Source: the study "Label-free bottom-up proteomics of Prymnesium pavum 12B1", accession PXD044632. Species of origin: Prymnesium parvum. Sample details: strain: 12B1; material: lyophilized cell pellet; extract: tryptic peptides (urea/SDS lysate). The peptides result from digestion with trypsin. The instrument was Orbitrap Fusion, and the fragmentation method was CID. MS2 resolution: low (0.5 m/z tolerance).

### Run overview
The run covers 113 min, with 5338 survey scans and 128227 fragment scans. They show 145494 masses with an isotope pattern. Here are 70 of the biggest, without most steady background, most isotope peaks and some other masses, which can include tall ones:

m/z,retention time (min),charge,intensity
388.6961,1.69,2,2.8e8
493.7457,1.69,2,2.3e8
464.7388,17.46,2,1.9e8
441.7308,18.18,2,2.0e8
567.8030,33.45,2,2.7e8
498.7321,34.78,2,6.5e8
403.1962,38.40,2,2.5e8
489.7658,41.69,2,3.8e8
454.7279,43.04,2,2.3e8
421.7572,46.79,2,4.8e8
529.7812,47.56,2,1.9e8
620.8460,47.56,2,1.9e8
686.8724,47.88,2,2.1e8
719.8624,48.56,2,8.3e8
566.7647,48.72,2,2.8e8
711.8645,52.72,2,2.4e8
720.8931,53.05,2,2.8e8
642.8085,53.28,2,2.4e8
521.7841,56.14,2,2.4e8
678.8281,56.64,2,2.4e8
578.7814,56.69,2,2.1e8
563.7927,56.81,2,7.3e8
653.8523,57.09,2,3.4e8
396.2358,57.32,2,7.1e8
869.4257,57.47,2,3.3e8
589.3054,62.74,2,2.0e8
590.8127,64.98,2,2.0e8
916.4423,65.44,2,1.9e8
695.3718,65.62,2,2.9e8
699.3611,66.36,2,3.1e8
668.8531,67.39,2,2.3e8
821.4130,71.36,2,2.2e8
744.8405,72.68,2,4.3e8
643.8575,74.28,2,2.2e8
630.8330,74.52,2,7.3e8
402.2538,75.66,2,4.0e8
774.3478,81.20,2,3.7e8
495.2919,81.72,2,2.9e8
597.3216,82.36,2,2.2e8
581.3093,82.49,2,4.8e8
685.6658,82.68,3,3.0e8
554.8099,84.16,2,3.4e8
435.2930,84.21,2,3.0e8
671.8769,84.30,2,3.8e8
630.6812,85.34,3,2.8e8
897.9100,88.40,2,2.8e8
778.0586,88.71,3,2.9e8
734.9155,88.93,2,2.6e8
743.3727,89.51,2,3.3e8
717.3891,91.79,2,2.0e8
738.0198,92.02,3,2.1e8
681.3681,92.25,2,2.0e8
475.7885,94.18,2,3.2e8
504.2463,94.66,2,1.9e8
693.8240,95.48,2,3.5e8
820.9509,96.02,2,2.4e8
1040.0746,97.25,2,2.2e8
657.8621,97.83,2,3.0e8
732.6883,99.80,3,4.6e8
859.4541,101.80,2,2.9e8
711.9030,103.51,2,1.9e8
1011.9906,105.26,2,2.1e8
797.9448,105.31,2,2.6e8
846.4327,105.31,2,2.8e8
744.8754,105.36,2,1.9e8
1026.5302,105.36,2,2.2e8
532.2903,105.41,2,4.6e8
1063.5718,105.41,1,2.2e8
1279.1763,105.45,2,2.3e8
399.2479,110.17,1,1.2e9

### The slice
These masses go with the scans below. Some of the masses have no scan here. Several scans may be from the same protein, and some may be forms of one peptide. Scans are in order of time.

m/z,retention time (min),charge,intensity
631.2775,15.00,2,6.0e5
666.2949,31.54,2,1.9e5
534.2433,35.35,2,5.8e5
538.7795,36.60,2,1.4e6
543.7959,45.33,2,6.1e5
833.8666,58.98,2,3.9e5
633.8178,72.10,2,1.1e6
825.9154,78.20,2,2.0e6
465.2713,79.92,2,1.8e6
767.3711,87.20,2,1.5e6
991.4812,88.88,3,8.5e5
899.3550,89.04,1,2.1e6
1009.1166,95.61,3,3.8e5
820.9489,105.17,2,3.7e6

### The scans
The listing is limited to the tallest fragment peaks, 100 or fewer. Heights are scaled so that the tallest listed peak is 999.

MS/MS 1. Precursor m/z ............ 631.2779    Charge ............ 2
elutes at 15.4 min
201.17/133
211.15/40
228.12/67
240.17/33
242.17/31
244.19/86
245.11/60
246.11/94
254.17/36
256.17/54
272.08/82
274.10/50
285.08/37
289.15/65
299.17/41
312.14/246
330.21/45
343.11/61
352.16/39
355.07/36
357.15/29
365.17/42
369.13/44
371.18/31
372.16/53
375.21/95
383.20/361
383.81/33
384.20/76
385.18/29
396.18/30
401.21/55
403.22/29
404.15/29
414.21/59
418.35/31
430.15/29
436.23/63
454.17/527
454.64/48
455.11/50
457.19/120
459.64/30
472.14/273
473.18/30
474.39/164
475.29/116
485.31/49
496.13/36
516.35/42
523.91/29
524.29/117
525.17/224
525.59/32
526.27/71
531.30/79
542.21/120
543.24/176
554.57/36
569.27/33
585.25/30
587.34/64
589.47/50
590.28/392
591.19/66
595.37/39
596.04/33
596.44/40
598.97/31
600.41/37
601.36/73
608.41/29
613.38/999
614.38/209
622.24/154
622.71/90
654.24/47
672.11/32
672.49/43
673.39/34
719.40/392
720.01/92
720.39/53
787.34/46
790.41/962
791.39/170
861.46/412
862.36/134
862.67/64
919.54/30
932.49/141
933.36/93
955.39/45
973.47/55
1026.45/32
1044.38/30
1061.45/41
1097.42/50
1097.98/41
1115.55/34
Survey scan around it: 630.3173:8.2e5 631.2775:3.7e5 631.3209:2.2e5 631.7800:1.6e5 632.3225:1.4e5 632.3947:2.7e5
Best candidate: EAEAAAEDGEAAK, probability 99%
Source protein: Lon protease homolog (AB1Y20_019488, A0AB34JSK9)
Assigned peaks:
b2: 201.17
y3: 289.15
b3-18: 312.14
b3: 330.21
b4-18: 383.20
y4: 418.35
b5-18: 454.17
b5: 472.14
b5 13C: 473.18
y5: 475.29
b6: 543.24
y6: 590.28
y6 13C: 591.19
precursor-18^2: 622.24
b7-18: 654.24
y7: 719.40
b8: 787.34
y8: 790.41
y8 13C: 791.39
y9: 861.46
y9 13C: 862.36
y10: 932.49
y10 13C: 933.36
b10-18: 955.39
b10: 973.47
b11-18: 1026.45
b11: 1044.38
y11: 1061.45
b12-18: 1097.42

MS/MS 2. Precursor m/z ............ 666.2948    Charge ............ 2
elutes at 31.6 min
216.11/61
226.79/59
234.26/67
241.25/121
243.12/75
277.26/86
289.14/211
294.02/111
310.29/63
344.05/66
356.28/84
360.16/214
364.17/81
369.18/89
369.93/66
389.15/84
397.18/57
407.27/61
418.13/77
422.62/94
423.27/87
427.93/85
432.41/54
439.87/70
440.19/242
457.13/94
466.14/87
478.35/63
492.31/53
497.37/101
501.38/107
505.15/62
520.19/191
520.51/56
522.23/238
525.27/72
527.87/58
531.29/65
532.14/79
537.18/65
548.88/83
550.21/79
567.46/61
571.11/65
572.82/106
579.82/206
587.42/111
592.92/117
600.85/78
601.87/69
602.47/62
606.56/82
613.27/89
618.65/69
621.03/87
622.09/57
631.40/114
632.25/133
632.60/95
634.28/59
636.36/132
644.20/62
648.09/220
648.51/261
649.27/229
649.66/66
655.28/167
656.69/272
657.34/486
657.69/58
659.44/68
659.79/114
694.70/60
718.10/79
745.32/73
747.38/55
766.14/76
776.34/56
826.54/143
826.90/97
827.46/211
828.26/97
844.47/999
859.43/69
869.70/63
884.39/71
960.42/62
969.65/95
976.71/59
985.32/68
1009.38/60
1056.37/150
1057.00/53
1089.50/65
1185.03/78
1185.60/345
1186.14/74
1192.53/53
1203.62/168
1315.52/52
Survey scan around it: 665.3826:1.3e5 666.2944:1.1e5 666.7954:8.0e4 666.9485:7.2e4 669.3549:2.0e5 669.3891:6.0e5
Best candidate: [Acetyl]-MDAQPDREAEK, probability 99%
Source protein: J domain-containing protein (AB1Y20_004183, A0AB34J8Z5)
Assigned peaks:
b2: 289.14
b3: 360.16
y9^2: 522.23
y10^2: 579.82
y5: 632.25
precursor-18^2: 657.34
y6: 747.38
y7-17: 827.46
y7: 844.47
b8: 985.32
b9: 1056.37
b10: 1185.60

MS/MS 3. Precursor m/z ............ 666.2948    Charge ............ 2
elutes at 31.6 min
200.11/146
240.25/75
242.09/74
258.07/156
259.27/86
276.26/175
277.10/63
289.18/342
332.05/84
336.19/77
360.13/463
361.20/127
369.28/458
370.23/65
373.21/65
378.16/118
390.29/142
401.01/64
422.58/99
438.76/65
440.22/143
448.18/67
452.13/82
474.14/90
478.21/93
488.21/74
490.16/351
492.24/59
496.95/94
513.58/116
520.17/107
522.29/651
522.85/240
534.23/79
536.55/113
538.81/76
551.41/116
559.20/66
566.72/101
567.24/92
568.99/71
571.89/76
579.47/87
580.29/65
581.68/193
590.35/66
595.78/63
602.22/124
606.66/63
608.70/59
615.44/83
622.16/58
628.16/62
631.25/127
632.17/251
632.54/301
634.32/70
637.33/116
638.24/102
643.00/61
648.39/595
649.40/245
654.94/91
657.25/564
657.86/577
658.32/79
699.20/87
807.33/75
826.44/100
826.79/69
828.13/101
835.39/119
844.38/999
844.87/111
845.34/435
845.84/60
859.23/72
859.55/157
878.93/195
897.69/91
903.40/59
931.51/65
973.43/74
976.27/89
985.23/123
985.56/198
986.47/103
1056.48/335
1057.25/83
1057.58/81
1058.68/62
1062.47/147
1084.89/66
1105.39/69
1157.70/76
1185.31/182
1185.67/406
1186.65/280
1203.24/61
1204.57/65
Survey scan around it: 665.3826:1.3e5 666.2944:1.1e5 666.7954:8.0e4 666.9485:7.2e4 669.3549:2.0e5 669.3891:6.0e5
Same precursor as scan 2 and at about the same time. The peaks in common include that scan's b2, b3, b8, b9, b10, y5, y7 and y9^2.
Best candidate: [Acetyl]-MDAQPDREAEK, probability 99%
Source protein: J domain-containing protein (AB1Y20_004183, A0AB34J8Z5)
Assigned peaks:
y2: 276.26
b2: 289.18
a3: 332.05
b3: 360.13
b3 13C: 361.20
b4: 488.21
y9^2: 522.29
b5-18: 567.24
y5-17: 615.44
y5: 632.54
precursor-18^2: 657.25
y7-18: 826.44
y7: 844.38
b8: 985.56
b8 13C: 986.47
b9: 1056.48
b10: 1185.67
b10 13C: 1186.65

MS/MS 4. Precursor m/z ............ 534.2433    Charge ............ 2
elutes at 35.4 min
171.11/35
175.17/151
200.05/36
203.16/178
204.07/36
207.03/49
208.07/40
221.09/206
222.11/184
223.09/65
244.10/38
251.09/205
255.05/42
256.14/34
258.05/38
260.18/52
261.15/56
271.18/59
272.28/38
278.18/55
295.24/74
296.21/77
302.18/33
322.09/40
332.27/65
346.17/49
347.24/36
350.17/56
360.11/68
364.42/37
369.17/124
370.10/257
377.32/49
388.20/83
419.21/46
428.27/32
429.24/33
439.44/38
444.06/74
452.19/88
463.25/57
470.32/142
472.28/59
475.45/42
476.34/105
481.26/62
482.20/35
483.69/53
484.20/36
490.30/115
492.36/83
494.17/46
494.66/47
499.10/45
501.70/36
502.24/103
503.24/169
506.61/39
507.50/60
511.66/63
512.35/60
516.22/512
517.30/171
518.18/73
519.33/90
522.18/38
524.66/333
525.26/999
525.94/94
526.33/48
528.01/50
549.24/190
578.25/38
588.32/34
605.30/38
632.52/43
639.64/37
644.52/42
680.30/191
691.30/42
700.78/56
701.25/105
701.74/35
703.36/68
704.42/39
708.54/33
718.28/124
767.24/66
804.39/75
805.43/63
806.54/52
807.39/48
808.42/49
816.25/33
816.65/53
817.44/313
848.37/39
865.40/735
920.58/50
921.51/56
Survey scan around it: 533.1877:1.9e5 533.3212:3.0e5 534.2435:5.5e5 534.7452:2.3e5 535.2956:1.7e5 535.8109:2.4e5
Best candidate: TTGQMGDVMK, probability 99%
Source protein: Lon protease homolog (AB1Y20_019488, A0AB34JSK9)
Assigned peaks:
a2: 175.17
b2: 203.16
y2-17: 261.15
y2: 278.18
b4-18: 370.10
y3: 377.32
b4: 388.20
y4: 492.36
b5-17: 502.24
b5: 519.33
precursor-18^2: 525.26
y5: 549.24
y6: 680.30
b7: 691.30
y7: 808.42
y8-17: 848.37
y8: 865.40

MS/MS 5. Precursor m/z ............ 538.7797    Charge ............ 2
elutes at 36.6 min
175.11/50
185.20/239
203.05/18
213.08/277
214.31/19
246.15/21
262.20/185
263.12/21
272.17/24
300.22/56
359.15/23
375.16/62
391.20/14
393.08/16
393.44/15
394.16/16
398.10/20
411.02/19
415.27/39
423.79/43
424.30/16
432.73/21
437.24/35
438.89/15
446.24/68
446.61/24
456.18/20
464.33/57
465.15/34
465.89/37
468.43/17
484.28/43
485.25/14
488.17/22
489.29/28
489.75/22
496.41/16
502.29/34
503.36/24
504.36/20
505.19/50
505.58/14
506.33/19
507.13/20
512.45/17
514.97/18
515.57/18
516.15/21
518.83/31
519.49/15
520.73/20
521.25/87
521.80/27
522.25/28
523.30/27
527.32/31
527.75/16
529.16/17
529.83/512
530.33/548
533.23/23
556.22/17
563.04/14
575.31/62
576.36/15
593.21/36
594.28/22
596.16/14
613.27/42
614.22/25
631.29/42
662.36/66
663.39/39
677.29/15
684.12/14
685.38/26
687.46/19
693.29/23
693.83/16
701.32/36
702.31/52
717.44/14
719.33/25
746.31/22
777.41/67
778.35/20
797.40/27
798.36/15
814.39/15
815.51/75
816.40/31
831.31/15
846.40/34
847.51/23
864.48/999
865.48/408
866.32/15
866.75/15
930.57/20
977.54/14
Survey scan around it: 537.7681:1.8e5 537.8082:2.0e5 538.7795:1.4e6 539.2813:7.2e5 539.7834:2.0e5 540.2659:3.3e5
Best candidate: VLSDSEAISR, probability 99%
Source protein: Uncharacterized protein (AB1Y20_006979, A0AB34J1X0)
Assigned peaks:
y1: 175.11
a2: 185.20
b2: 213.08
y2: 262.20
a3: 272.17
b3: 300.22
y3: 375.16
b4: 415.27
y4: 446.24
b5-18: 484.28
b5-18 13C: 485.25
b5: 502.29
precursor-18^2: 529.83
y5: 575.31
y5 13C: 576.36
b6-18: 613.27
b6: 631.29
y6: 662.36
b7: 702.31
y7: 777.41
y7 13C: 778.35
b8-18: 797.40
b8-18 13C: 798.36
b8: 815.51
b8 13C: 816.40
y8-18: 846.40
y8-18 13C: 847.51
y8: 864.48
y8 13C: 865.48

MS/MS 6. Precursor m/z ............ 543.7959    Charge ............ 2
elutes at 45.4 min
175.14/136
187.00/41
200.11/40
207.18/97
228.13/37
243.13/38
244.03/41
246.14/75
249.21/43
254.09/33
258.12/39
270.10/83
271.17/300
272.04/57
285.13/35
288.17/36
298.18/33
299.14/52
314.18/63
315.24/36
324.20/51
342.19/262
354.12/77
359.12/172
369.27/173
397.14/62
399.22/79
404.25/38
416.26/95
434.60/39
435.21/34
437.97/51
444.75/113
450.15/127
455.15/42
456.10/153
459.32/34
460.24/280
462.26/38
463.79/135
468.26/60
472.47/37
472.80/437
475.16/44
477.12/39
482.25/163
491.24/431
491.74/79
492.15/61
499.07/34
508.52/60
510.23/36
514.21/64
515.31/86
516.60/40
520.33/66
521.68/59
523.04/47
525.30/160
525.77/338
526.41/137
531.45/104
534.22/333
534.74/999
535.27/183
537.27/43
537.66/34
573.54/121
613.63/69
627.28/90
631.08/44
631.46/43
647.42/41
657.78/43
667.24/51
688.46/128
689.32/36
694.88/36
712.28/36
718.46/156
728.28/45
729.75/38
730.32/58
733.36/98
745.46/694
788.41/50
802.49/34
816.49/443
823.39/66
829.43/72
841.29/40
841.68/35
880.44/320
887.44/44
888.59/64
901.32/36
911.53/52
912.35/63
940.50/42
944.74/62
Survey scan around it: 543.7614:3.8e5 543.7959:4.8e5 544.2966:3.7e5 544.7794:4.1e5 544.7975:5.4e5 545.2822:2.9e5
Best candidate: AAQAGDLTLAR, probability 99%
Source protein: J domain-containing protein (AB1Y20_004183, A0AB34J8Z5)
Assigned peaks:
y1: 175.14
y2-18: 228.13
a3: 243.13
y2: 246.14
b3-17: 254.09
b3: 271.17
a4: 314.18
b4-18: 324.20
b4: 342.19
y3: 359.12
b5: 399.22
y4: 460.24
y9-18^2: 463.79
y9^2: 472.80
b6: 514.21
precursor-18^2: 534.74
y5: 573.54
b7: 627.28
y6: 688.46
y6 13C: 689.32
y7: 745.46
y8: 816.49

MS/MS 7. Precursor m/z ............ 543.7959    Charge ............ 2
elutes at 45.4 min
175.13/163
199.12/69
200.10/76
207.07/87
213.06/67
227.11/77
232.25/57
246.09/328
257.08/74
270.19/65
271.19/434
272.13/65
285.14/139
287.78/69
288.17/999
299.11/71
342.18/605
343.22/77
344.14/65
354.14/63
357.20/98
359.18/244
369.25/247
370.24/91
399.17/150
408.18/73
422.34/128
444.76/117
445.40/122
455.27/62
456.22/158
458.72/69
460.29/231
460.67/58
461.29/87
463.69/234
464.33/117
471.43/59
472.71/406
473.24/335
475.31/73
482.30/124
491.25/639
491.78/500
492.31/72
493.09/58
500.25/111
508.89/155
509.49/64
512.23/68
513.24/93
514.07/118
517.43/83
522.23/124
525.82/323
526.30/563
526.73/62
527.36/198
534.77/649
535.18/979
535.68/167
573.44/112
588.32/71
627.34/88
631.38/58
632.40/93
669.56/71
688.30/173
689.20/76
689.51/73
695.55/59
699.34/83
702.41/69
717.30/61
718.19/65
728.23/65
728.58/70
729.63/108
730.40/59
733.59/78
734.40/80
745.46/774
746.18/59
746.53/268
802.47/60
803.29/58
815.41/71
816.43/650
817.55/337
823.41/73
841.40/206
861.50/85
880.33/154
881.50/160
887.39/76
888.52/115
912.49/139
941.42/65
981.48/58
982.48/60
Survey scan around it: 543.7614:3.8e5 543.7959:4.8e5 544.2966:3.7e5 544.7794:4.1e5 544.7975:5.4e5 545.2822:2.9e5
Same precursor as scan 6 and at about the same time. Recurring here: scan 6's y2, y3, y4, y5, y6, y7, y8 and y9^2.
Best candidate: AAQAGDLTLAR, probability 99%
Source protein: J domain-containing protein (AB1Y20_004183, A0AB34J8Z5)
Assigned peaks:
y1: 175.13
y2: 246.09
b3: 271.19
b4: 342.18
y3: 359.18
b5: 399.17
y4: 460.29
y9^2: 472.71
b6: 514.07
precursor-18^2: 535.18
y5: 573.44
b7: 627.34
y6: 688.30
y6 13C: 689.20
y7: 745.46
y8: 816.43
y8 13C: 817.55
b9-18: 823.41
b9: 841.40
b10: 912.49

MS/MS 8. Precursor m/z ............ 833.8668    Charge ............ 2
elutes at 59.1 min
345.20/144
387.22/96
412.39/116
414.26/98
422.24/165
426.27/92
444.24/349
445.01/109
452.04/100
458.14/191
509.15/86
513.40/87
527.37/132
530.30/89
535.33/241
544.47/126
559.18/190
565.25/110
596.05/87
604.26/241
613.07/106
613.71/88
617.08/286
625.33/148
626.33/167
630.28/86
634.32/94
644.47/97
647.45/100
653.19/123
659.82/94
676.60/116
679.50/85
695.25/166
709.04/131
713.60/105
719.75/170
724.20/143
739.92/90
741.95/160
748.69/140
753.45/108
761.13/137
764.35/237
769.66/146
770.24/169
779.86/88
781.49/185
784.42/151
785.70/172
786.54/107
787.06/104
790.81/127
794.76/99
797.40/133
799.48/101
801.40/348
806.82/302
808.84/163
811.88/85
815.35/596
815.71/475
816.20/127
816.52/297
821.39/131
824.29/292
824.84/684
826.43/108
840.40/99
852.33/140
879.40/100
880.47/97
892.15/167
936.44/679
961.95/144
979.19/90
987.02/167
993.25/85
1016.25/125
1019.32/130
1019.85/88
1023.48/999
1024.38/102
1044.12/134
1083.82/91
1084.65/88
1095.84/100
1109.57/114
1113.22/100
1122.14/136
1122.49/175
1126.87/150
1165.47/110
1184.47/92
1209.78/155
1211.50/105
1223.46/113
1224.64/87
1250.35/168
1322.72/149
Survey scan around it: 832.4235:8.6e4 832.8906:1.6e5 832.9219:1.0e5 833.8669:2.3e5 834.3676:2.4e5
Best candidate: LAC[Carbamidomethyl]LSVSGDC[Carbamidomethyl]C[Carbamidomethyl]PTAR, probability 99%
Source protein: IPT/TIG domain-containing protein (AB1Y20_011453, A0AB34IPK9)
Assigned peaks:
b3: 345.20
y4-18: 426.27
y4: 444.24
b5-18: 527.37
y5: 604.26
b6-18: 626.33
b6: 644.47
y13^2: 741.95
y6: 764.35
precursor-18^2: 824.84
y7: 879.40
y8: 936.44
y9: 1023.48
y9 13C: 1024.38
y10: 1122.49
b11: 1223.46
b11 13C: 1224.64
y12: 1322.72

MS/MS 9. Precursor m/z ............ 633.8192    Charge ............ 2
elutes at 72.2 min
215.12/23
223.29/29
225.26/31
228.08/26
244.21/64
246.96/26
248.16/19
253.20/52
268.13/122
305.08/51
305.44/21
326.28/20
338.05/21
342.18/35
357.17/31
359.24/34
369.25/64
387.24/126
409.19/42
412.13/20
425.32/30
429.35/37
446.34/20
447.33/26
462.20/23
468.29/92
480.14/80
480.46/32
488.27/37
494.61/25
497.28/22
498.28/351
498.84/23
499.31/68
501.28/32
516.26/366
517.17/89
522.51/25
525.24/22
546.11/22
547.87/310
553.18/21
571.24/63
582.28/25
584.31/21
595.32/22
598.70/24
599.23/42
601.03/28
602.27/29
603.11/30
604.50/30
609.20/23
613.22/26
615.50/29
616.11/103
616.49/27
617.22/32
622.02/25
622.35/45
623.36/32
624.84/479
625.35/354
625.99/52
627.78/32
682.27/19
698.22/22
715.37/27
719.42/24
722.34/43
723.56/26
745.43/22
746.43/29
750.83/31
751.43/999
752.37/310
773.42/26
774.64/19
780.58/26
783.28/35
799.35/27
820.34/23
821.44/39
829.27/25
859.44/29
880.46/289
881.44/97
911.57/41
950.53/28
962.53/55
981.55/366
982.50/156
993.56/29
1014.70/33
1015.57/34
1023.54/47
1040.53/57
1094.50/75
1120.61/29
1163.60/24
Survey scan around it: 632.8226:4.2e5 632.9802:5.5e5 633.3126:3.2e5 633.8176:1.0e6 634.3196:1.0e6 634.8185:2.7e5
Best candidate: ATLTEPWYGTK, probability 99%
Source protein: Insulin-degrading enzyme (AB1Y20_006018, A0AB34J1H0)
Assigned peaks:
y2: 248.16
b3-18: 268.13
a4: 359.24
b4-18: 369.25
b4: 387.24
y4: 468.29
b5-18: 498.28
b5: 516.26
b5 13C: 517.17
y9^2: 547.87
b6-18: 595.32
precursor-18^2: 624.84
y6: 751.43
y6 13C: 752.37
b7: 799.35
y7: 880.46
y7 13C: 881.44
b8: 962.53
y8: 981.55
y8 13C: 982.50
y9: 1094.50
b10: 1120.61

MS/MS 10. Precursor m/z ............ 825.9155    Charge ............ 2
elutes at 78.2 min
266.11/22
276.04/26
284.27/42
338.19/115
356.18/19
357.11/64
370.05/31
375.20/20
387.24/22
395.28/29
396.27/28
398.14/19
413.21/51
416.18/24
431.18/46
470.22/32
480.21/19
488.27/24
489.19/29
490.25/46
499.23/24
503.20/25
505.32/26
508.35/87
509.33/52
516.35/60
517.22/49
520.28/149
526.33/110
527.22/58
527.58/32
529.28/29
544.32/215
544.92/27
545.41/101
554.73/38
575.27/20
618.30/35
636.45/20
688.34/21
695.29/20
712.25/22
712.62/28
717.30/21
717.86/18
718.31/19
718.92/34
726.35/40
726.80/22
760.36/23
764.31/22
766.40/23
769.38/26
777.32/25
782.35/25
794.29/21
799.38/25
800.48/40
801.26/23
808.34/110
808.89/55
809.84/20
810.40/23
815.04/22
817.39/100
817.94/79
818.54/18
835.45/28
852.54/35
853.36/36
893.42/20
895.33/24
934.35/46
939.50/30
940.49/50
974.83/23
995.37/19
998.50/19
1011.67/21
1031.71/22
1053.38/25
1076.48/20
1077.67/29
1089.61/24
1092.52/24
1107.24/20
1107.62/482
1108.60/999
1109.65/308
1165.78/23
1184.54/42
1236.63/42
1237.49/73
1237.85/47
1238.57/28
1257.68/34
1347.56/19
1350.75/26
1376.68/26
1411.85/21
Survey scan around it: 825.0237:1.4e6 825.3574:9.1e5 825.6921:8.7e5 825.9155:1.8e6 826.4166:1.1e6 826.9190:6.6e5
Best candidate: LSTLEPASSEFNVTR, probability 99%
Source protein: Lon protease homolog (AB1Y20_019488, A0AB34JSK9)
Assigned peaks:
y2: 276.04
b3-18: 284.27
y3: 375.20
a4: 387.24
y4: 489.19
a5: 516.35
b5-18: 526.33
b5: 544.32
y5-18: 618.30
y5: 636.45
b7: 712.25
b8: 799.38
y7-17: 835.45
y7: 852.54
y8: 939.50
y10-18: 1089.61
y10: 1107.62
y11: 1236.63

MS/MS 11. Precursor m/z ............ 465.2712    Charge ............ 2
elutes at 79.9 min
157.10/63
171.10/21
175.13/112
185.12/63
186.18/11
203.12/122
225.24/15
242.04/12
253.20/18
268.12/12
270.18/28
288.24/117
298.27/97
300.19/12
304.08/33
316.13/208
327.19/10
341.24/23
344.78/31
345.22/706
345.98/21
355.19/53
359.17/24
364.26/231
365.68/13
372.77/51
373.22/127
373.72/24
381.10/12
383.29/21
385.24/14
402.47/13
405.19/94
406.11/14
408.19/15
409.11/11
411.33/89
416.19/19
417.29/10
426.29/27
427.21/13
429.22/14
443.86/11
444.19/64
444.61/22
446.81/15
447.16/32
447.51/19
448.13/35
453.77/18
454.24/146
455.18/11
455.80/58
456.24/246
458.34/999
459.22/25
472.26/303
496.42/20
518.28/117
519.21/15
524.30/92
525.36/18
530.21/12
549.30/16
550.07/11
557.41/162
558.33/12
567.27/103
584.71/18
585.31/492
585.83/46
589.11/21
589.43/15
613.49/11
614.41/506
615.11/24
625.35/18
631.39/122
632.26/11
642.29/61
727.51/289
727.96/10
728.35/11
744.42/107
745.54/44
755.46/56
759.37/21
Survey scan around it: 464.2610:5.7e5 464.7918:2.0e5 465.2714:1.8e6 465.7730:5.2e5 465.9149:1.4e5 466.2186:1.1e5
Best candidate: SDLGVLGLR, probability 99%
Source protein: Insulin-degrading enzyme (AB1Y20_006018, A0AB34J1H0)
Assigned peaks:
y1-18: 157.10
y1 or a2: 175.13
b2-18: 185.12
b2: 203.12
y2-18: 270.18
y2: 288.24
b3-18: 298.27
b3: 316.13
y3: 345.22
b4-18: 355.19
y7^2: 364.26
b4: 373.22
b5-18: 454.24
b5-18 13C: 455.18
precursor-18^2: 456.24
y4: 458.34
y4 13C: 459.22
b5: 472.26
y5: 557.41
y5 13C: 558.33
b6-18: 567.27
b6: 585.31
y6: 614.41
b7: 642.29
y7: 727.51
b8: 755.46

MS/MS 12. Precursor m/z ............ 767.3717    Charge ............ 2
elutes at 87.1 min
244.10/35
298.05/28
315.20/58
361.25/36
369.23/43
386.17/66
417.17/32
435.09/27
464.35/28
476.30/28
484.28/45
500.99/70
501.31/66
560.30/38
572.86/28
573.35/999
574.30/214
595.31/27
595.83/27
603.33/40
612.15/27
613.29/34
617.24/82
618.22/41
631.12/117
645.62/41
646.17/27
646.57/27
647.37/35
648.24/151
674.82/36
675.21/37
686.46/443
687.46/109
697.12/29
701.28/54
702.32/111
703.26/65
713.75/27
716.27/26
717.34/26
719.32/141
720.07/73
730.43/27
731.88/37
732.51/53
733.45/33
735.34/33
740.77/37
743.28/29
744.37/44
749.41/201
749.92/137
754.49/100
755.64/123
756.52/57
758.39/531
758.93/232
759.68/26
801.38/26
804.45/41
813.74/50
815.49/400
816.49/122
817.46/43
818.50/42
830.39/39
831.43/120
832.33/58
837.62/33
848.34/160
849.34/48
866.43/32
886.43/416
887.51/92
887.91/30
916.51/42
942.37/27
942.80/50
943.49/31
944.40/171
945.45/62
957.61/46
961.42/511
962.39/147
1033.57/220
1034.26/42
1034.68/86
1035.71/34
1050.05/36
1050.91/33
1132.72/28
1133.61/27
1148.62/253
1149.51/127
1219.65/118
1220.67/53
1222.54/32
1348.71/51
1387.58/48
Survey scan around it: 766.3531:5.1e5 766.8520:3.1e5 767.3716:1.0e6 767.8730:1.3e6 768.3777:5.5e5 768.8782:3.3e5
Best candidate: ANEADFAELPDTLK, probability 99%
Source protein: Lon protease homolog (AB1Y20_019488, A0AB34JSK9)
Assigned peaks:
b3-17: 298.05
b3: 315.20
y3: 361.25
b4-17: 369.23
b4: 386.17
y4: 476.30
b5-17: 484.28
b5: 501.31
y5: 573.35
y5 13C: 574.30
b6-17: 631.12
b6: 648.24
y6: 686.46
y6 13C: 687.46
b7-18: 701.28
b7-17: 702.32
b7-17 13C: 703.26
b7: 719.32
y13^2: 731.88
precursor-18^2: 758.39
y7: 815.49
y7 13C: 816.49
b8-18: 830.39
b8-17: 831.43
b8-17 13C: 832.33
b8: 848.34
b8 13C: 849.34
y8: 886.43
y8 13C: 887.51
b9-18: 943.49
b9-17: 944.40
b9-17 13C: 945.45
b9: 961.42
b9 13C: 962.39
y9: 1033.57
y10: 1148.62
y10 13C: 1149.51
y11: 1219.65
y11 13C: 1220.67
y12: 1348.71
b13: 1387.58

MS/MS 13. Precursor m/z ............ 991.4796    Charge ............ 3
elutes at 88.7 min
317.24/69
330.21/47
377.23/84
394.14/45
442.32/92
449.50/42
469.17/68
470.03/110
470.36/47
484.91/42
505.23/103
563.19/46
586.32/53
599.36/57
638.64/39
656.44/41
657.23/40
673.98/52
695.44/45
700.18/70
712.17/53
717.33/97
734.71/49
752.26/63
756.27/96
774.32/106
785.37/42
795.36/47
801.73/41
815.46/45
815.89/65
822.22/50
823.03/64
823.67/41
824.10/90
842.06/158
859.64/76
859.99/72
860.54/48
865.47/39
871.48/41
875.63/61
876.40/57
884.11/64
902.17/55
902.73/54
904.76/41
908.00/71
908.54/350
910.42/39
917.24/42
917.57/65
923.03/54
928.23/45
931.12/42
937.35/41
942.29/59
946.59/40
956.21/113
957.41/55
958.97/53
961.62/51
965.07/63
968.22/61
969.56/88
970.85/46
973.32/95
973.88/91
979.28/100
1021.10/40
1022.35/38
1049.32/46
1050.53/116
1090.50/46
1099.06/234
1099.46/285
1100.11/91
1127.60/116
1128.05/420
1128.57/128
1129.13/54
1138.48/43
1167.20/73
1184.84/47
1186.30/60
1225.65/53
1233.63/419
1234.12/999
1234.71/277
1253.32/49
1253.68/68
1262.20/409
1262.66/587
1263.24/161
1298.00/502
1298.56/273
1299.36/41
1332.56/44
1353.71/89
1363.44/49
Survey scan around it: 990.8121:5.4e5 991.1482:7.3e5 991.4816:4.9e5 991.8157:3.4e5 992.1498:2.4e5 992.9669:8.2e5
Best candidate: TFQAGPDGPPGLDSQLC[Carbamidomethyl]GFGAPRPTEVAK picked at isotope +2, probability 98%
Source protein: Uncharacterized protein (AB1Y20_006979, A0AB34J1X0)
Assigned peaks:
y3: 317.24
b3: 377.23
b5: 505.23
b7: 717.33
b8-18: 756.27
b8: 774.32
y15^2: 815.89
y25^3: 842.06
b19^2 or y18^2: 973.32
y20^2: 1050.53
y21^2: 1099.46
y22^2: 1128.05
b12: 1138.48
y24^2: 1233.63
y25^2: 1262.20
y26^2: 1298.00

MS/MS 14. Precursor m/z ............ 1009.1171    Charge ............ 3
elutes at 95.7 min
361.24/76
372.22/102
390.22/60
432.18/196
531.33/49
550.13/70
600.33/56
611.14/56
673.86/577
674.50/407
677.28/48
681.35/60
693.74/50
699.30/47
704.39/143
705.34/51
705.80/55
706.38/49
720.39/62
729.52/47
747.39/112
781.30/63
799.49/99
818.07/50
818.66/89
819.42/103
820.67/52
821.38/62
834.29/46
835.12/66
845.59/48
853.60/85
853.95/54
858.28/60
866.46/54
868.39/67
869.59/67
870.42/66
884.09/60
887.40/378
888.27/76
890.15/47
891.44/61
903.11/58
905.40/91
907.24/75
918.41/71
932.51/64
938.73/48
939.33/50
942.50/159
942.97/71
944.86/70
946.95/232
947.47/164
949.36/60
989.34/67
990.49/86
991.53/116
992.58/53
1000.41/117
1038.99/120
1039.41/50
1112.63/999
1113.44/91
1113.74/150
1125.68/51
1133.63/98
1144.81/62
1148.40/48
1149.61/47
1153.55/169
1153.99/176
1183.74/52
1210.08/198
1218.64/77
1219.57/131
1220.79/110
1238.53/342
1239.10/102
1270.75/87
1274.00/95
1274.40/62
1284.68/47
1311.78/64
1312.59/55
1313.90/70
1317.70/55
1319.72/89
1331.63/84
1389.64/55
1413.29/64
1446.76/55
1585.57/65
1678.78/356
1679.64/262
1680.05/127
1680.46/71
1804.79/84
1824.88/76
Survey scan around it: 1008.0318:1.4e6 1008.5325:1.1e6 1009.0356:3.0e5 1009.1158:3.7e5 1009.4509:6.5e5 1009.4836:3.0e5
Best candidate: AEYDAGLDNALGEGDSELTSEAEREEVR, probability 90%
Source protein: J domain-containing protein (AB1Y20_004183, A0AB34J8Z5)
Assigned peaks:
b5: 550.13
b7: 720.39
y6-18: 799.49
y15^2: 853.95
y16^2: 918.41
y26^3: 942.50
y17^2: 946.95
b9: 949.36
y8-17: 1000.41
y19^2: 1038.99
b11: 1133.63
y21^2: 1153.99
y22^2: 1210.08
y23^2: 1238.53
y24^2: 1274.00
b13: 1319.72
y25^2: 1331.63
y26^2: 1413.29

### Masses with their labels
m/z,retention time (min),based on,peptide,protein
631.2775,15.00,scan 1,EAEAAAEDGEAAK,Lon protease homolog (A0AB34JSK9)
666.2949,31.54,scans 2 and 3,[Acetyl]-MDAQPDREAEK,J domain-containing protein (A0AB34J8Z5)
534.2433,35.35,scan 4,TTGQMGDVMK,Lon protease homolog (A0AB34JSK9)
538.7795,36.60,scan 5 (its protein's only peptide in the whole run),VLSDSEAISR,Uncharacterized protein (A0AB34J1X0) (rests on one peptide)
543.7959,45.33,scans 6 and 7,AAQAGDLTLAR,J domain-containing protein (A0AB34J8Z5)
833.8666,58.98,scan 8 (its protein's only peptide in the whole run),LAC[Carbamidomethyl]LSVSGDC[Carbamidomethyl]C[Carbamidomethyl]PTAR,IPT/TIG domain-containing protein (A0AB34IPK9) (rests on one peptide)
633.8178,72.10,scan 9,ATLTEPWYGTK,Insulin-degrading enzyme (A0AB34J1H0)
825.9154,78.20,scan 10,LSTLEPASSEFNVTR,Lon protease homolog (A0AB34JSK9)
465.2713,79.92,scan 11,SDLGVLGLR,Insulin-degrading enzyme (A0AB34J1H0)
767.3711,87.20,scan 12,ANEADFAELPDTLK,Lon protease homolog (A0AB34JSK9)
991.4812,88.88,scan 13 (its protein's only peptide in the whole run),TFQAGPDGPPGLDSQLC[Carbamidomethyl]GFGAPRPTEVAK picked at isotope +2,Uncharacterized protein (A0AB34J1X0) (rests on one peptide)
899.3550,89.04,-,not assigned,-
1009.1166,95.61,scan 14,AEYDAGLDNALGEGDSELTSEAEREEVR,J domain-containing protein (A0AB34J8Z5)
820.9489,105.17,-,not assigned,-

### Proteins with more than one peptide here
- Scans 1, 4, 10 and 12: 4 peptides of Lon protease homolog (AB1Y20_019488, A0AB34JSK9). These scans cover residues 389-403, 679-691, 786-795 and 899-912 of its 941 residues.
- Scans 2, 3, 6, 7 and 14: 3 peptides of J domain-containing protein (AB1Y20_004183, A0AB34J8Z5). These scans cover residues 1-11, 16-26 and 689-716 of its 741 residues.
- Scans 5 and 13: 2 peptides of Uncharacterized protein (AB1Y20_006979, A0AB34J1X0). These scans cover residues 2-11 and 23-51 of its 165 residues.
- Scans 9 and 11: 2 peptides of Insulin-degrading enzyme (AB1Y20_006018, A0AB34J1H0). These scans cover residues 477-487 and 843-851 of its 1010 residues.